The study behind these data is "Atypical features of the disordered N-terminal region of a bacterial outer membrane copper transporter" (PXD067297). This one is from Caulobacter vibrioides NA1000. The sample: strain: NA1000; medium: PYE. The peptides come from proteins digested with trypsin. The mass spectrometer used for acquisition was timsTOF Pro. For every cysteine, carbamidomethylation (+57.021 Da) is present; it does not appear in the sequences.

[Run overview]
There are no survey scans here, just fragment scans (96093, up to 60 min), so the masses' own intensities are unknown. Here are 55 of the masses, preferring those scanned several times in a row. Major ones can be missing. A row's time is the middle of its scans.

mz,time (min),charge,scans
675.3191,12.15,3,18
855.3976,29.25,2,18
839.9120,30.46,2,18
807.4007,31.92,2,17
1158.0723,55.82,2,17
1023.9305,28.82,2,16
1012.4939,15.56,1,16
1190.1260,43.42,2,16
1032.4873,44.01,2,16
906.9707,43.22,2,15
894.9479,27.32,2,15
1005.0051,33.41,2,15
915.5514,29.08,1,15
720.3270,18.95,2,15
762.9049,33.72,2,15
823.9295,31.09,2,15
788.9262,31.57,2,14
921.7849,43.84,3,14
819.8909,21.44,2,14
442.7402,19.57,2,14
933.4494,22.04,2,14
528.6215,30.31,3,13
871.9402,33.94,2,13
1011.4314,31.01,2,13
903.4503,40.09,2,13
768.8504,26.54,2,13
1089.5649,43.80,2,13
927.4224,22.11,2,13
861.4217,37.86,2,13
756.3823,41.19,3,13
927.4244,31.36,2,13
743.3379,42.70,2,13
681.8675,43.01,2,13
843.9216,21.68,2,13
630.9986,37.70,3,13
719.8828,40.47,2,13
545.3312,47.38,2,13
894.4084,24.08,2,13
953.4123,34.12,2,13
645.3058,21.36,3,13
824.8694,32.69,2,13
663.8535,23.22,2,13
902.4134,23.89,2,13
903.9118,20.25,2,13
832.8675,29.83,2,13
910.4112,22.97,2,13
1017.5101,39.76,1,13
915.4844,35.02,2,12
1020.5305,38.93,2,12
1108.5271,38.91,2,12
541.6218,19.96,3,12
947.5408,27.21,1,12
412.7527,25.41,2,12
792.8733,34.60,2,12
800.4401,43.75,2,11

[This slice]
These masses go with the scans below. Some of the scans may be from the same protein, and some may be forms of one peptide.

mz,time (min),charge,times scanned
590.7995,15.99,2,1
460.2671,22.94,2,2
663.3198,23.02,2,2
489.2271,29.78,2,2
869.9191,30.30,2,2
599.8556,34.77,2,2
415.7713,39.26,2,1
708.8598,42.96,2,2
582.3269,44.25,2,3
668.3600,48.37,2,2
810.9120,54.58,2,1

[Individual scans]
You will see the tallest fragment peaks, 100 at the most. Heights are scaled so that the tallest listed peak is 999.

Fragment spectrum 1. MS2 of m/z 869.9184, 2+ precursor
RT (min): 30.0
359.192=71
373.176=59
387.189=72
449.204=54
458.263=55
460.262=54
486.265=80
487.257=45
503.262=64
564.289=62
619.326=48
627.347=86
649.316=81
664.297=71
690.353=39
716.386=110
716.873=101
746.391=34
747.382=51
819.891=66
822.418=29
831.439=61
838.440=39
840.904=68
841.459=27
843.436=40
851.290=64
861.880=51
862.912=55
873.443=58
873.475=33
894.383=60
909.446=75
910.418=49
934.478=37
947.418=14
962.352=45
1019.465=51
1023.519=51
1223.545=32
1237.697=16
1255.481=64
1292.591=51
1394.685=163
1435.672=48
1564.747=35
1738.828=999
Putative peptide: no reliable match

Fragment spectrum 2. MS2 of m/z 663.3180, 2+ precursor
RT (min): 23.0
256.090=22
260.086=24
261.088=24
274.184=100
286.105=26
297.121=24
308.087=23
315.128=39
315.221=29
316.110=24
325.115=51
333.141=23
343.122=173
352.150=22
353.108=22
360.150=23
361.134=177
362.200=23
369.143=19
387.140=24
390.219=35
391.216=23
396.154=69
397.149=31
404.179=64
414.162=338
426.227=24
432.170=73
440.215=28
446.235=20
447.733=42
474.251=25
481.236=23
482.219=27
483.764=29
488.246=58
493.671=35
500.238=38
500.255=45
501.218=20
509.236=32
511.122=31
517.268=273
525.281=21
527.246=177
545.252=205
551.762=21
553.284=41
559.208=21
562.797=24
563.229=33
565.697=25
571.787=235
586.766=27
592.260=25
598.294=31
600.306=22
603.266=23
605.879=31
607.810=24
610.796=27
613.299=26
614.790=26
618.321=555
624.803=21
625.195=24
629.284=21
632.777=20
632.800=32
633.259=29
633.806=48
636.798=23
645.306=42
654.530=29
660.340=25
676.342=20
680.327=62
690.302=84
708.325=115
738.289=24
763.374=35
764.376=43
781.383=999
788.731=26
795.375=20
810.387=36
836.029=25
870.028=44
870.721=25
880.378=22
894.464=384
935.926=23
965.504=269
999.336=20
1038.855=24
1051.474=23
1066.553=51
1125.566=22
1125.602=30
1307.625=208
Putative peptide: SDGTALYTQDVR
Estimated probability: 99%
Next best: none
From: Aerobic-type carbon monoxide dehydrogenase, large subunit CoxL (CCNA_00021, A0A0H3C4A2)
Ion assignments:
ion	m/z
b3	260.086
y2	274.184
a4	333.141
b4-H2O	343.122
b4	361.134
a5	404.179
b5-H2O	414.162
b5	432.170
y7++	447.733
y8-H2O++	474.251
y4-NH3	500.238
y4	517.268
b6-H2O	527.246
b6	545.252
y10-H2O++	553.284
y5-H2O	600.306
y11-H2O++	610.796
y5	618.321
a7	680.327
b7-H2O	690.302
b7	708.325
y6-H2O	763.374
y6	781.383
y7	894.464
y8	965.504
y9	1066.553

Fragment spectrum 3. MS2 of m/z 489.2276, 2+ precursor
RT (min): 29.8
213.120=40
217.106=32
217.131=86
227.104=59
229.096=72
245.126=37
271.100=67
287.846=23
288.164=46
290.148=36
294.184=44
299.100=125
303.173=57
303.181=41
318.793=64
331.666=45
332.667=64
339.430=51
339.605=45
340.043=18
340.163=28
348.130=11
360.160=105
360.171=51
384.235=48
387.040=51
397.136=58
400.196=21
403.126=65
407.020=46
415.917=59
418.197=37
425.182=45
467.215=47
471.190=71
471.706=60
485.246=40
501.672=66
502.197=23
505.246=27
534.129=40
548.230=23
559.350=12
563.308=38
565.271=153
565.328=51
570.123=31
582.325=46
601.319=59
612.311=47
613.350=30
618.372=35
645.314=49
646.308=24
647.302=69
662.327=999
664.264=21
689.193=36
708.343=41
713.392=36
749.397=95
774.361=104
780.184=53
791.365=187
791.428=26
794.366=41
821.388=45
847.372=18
Putative peptide: WEPFDQR
Estimated probability: 99%
Next best: none
From: Aerobic-type carbon monoxide dehydrogenase, large subunit CoxL (CCNA_00021, A0A0H3C4A2)
Ion assignments:
ion	m/z
y2	303.181
y5++	331.666
y3-H2O	400.196
y3	418.197
y4	565.271
y5	662.327
y6	791.365

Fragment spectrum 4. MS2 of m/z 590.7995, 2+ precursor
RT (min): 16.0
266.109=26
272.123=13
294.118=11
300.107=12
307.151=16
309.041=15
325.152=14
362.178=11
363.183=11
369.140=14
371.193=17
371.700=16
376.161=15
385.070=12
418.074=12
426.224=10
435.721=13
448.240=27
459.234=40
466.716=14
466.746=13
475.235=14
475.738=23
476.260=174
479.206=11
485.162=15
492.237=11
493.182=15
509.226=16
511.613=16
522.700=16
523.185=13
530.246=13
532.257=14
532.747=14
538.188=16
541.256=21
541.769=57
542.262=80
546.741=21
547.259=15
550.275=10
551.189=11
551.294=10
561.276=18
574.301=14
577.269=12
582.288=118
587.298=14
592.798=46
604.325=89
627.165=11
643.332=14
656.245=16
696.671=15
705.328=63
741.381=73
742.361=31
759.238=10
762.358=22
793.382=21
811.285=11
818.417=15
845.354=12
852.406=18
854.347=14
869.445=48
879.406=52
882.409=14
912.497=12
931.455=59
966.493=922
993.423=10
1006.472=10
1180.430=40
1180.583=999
Putative peptide: VDPQHQGPFR
Estimated probability: 99%
Next best: none
From: Single domain receiver protein CleC (cleC, A0A0H3CBT5)
Ion assignments:
ion	m/z
y6++	371.193
y4-NH3	459.234
y8-NH3++	475.235
y4	476.260
y9-H2O++	532.257
y9-NH3++	532.747
y9++	541.256
b5	577.269
prec-NH3++	582.288
y5-NH3	587.298
y5	604.325
b6	705.328
y6	741.381
b7	762.358
y7-NH3	852.406
y7	869.445
y8	966.493
b9	1006.472
prec	1180.583

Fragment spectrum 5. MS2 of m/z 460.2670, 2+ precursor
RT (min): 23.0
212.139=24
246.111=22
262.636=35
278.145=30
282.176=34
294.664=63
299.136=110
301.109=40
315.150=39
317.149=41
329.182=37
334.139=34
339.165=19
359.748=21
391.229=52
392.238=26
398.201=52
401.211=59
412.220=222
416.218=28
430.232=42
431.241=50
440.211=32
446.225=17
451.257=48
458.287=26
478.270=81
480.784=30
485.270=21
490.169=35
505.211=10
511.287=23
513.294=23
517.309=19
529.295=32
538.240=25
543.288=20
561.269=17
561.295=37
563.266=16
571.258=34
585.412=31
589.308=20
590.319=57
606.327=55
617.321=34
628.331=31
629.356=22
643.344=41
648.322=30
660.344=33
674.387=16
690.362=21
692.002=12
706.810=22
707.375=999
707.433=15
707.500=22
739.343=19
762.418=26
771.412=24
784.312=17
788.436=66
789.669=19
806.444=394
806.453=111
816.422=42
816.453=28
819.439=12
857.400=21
Putative peptide: IVTQSIMK
Estimated probability: 99%
Next best: none
From: Aerobic-type carbon monoxide dehydrogenase, large subunit CoxL (CCNA_00021, A0A0H3C4A2)
Ion assignments:
ion	m/z
y5-H2O++	294.664
internal-VTQ	329.182
internal-TQSI	430.232
y4	478.270
b5-H2O	511.287
b5	529.295
y5	606.327
y6	707.375
y7-H2O	788.436
y7	806.444

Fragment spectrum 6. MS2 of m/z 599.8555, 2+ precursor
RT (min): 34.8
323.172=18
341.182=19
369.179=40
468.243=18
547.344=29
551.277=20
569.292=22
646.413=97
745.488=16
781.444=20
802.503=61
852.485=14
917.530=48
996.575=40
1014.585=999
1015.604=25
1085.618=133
Putative peptide: IAPDGVVTVISK
Estimated probability: 99%
Next best: none
From: Aerobic-type carbon monoxide dehydrogenase, large subunit CoxL (CCNA_00021, A0A0H3C4A2)
Ion assignments:
ion	m/z
internal-PDGV	369.179
internal-PDGVV	468.243
y5	547.344
internal-PDGVVT	569.292
y6	646.413
y7	745.488
y8	802.503
b9	852.485
y9	917.530
y10-H2O	996.575
y10	1014.585
y11	1085.618

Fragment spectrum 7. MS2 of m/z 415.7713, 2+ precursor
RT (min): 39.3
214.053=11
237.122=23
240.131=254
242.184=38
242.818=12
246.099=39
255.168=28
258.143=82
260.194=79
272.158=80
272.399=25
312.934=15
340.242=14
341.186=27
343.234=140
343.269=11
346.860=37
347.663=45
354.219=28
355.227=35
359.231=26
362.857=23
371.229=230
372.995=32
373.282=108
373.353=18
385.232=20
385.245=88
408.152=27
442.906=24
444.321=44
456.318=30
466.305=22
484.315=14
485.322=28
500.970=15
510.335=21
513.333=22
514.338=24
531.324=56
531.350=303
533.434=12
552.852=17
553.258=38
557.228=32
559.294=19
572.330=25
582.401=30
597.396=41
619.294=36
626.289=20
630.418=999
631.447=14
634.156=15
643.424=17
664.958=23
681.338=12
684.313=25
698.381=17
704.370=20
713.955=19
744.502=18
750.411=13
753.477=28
Putative peptide: SIVSAILK
Estimated probability: 99%
Next best: none
From: Single domain receiver protein CleC (cleC, A0A0H3CBT5)
Ion assignments:
ion	m/z
y2-H2O	242.184
internal-VSA	258.143
y2	260.194
internal-SAI	272.158
internal-IVSA	371.229
y3	373.282
internal-SAIL	385.245
y4	444.321
y5-H2O	513.333
y5	531.350
y6	630.418

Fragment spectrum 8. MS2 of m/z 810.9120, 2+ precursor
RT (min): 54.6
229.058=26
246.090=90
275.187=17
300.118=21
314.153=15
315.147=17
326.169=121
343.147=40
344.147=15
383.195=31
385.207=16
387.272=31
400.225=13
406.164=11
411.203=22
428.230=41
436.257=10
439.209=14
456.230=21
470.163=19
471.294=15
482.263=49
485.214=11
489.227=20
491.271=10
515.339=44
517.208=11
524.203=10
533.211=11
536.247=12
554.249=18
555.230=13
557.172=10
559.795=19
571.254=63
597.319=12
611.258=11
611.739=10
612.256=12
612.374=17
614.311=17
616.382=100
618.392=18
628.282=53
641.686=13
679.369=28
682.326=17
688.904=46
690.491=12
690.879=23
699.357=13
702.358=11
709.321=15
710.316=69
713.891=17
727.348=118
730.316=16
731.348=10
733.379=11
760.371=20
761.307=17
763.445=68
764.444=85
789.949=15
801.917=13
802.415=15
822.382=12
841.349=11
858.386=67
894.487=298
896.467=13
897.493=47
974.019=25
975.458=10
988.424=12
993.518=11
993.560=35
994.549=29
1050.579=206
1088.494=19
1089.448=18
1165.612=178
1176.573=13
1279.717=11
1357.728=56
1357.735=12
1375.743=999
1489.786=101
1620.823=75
Putative peptide: MNPLDGVMFTQLVR
Estimated probability: 99%
Next best: none
From: Single domain receiver protein CleC (cleC, A0A0H3CBT5)
Ion assignments:
ion	m/z
b2	246.090
a3	315.147
internal-PLD	326.169
b3	343.147
internal-PLDG	383.195
internal-LDGV	385.207
y3	387.272
b4-NH3	439.209
b4	456.230
internal-PLDGV	482.263
y4	515.339
b5	571.254
b6-NH3	611.258
y5	616.382
b6	628.282
y12-H2O++	679.369
b7-NH3	710.316
b7	727.348
y6	763.445
prec-H2O++	801.917
prec-NH3++	802.415
b8-NH3	841.349
b8	858.386
y7	894.487
b9-NH3	988.424
y8	993.560
y9	1050.579
b10-H2O	1088.494
y10	1165.612
y12-H2O	1357.728
y12	1375.743
y13	1489.786
prec	1620.823

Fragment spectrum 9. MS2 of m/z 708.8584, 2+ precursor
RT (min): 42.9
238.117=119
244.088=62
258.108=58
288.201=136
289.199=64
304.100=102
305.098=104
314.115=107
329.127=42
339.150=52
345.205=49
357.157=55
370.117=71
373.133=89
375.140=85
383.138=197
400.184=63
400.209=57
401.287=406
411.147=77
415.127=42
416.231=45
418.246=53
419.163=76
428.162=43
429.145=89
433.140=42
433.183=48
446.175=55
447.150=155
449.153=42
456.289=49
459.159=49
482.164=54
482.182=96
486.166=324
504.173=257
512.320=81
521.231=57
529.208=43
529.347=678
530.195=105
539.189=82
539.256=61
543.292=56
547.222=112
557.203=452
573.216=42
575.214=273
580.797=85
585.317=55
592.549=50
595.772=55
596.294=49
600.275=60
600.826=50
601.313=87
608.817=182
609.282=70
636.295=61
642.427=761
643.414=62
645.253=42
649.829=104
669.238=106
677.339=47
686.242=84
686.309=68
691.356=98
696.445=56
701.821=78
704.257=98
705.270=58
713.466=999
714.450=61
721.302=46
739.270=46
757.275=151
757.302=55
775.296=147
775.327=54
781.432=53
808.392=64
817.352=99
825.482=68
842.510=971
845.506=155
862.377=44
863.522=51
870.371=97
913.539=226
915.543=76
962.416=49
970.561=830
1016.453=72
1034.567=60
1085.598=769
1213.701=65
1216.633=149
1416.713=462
Putative peptide: EAMDGAEALQILR
Estimated probability: 99%
Next best: none
From: Single domain receiver protein CleC (cleC, A0A0H3CBT5)
Ion assignments:
ion	m/z
internal-GAE	258.108
y2	288.201
b3-H2O	314.115
internal-DGAE	373.133
y3	401.287
b4-H2O	429.145
b4	447.150
b5-H2O	486.166
b5	504.173
y4-NH3	512.320
y4	529.347
y10++	543.292
b6-H2O	557.203
b6	575.214
y11++	608.817
y5	642.427
b7-H2O	686.242
y6-NH3	696.445
b7	704.257
y6	713.466
b8-H2O	757.275
b8	775.296
y7-NH3	825.482
y7	842.510
b9-H2O	870.371
y8	913.539
y9	970.561
b10	1016.453
y10	1085.598
y11	1216.633
prec	1416.713

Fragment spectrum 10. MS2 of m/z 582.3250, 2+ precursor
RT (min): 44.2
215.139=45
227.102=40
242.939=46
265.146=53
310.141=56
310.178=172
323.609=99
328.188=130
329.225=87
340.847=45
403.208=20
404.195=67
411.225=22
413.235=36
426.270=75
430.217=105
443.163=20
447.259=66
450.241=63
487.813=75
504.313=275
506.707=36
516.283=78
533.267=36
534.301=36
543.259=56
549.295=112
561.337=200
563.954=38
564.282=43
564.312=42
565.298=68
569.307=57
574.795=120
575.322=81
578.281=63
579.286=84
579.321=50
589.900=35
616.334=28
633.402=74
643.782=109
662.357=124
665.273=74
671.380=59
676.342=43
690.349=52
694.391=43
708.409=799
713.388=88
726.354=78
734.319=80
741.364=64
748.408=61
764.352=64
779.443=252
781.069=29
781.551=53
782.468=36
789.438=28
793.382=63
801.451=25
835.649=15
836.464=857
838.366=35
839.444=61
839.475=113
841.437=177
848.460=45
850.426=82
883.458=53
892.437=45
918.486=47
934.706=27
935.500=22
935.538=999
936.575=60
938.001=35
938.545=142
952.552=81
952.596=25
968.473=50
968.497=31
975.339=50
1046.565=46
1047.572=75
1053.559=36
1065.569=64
Putative peptide: VEVGAFGPFIK
Estimated probability: 99%
Next best: none
From: Aerobic-type carbon monoxide dehydrogenase, large subunit CoxL (CCNA_00021, A0A0H3C4A2)
Ion assignments:
ion	m/z
b3-H2O	310.178
b3	328.188
y4	504.313
y5	561.337
y6	708.409
y7	779.443
y8	836.464
y9	935.538
y10-H2O	1046.565
y10-NH3	1047.572

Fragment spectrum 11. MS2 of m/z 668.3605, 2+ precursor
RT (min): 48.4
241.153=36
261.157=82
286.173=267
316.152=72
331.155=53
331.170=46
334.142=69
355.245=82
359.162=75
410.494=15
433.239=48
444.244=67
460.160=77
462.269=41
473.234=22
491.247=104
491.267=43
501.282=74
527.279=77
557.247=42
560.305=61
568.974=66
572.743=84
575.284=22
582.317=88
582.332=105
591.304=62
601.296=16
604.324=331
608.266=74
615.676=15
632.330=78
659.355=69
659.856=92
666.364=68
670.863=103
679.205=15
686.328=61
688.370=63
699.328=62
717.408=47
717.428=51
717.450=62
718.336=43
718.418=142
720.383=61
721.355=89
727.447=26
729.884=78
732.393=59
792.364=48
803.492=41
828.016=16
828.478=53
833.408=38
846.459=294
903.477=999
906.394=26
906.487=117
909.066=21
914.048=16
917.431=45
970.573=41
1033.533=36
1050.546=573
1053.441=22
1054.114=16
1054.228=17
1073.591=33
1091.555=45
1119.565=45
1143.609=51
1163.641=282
Putative peptide: TAIFGELLSDAAK
Estimated probability: 99%
Next best: none
From: Aerobic-type carbon monoxide dehydrogenase, large subunit CoxL (CCNA_00021, A0A0H3C4A2)
Ion assignments:
ion	m/z
internal-IF	261.157
b3	286.173
internal-LSD	316.152
internal-FGE	334.142
b4	433.239
y5-H2O	473.234
y5	491.247
y11++	582.317
b6-H2O	601.296
y6	604.324
prec-H2O++	659.355
prec-NH3++	659.856
y7	717.408
b7	732.393
y8	846.459
y9	903.477
y10-NH3	1033.533
y10	1050.546
y11	1163.641

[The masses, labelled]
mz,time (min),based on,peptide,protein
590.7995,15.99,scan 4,VDPQHQGPFR,cleC
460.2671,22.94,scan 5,IVTQSIMK,"Aerobic-type carbon monoxide dehydrogenase, large subunit CoxL (A0A0H3C4A2)"
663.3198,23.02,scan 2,SDGTALYTQDVR,"Aerobic-type carbon monoxide dehydrogenase, large subunit CoxL (A0A0H3C4A2)"
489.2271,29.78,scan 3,WEPFDQR,"Aerobic-type carbon monoxide dehydrogenase, large subunit CoxL (A0A0H3C4A2)"
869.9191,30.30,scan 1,unknown,-
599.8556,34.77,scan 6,IAPDGVVTVISK,"Aerobic-type carbon monoxide dehydrogenase, large subunit CoxL (A0A0H3C4A2)"
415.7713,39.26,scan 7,SIVSAILK,cleC
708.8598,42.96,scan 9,EAMDGAEALQILR,cleC
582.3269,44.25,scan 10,VEVGAFGPFIK,"Aerobic-type carbon monoxide dehydrogenase, large subunit CoxL (A0A0H3C4A2)"
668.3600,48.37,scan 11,TAIFGELLSDAAK,"Aerobic-type carbon monoxide dehydrogenase, large subunit CoxL (A0A0H3C4A2)"
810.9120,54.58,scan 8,MNPLDGVMFTQLVR,cleC

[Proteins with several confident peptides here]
- Scans 2, 3, 5, 6, 10 and 11: 6 peptides of Aerobic-type carbon monoxide dehydrogenase, large subunit CoxL (CCNA_00021, A0A0H3C4A2). These scans cover residues 47-69, 171-183, 215-226, 320-326 and 474-481 of its 730 residues.
- Scans 4, 7, 8 and 9: 4 peptides of Single domain receiver protein CleC (cleC, A0A0H3CBT5). These scans cover residues 21-28, 37-49, 62-75 and 149-158 of its 172 residues.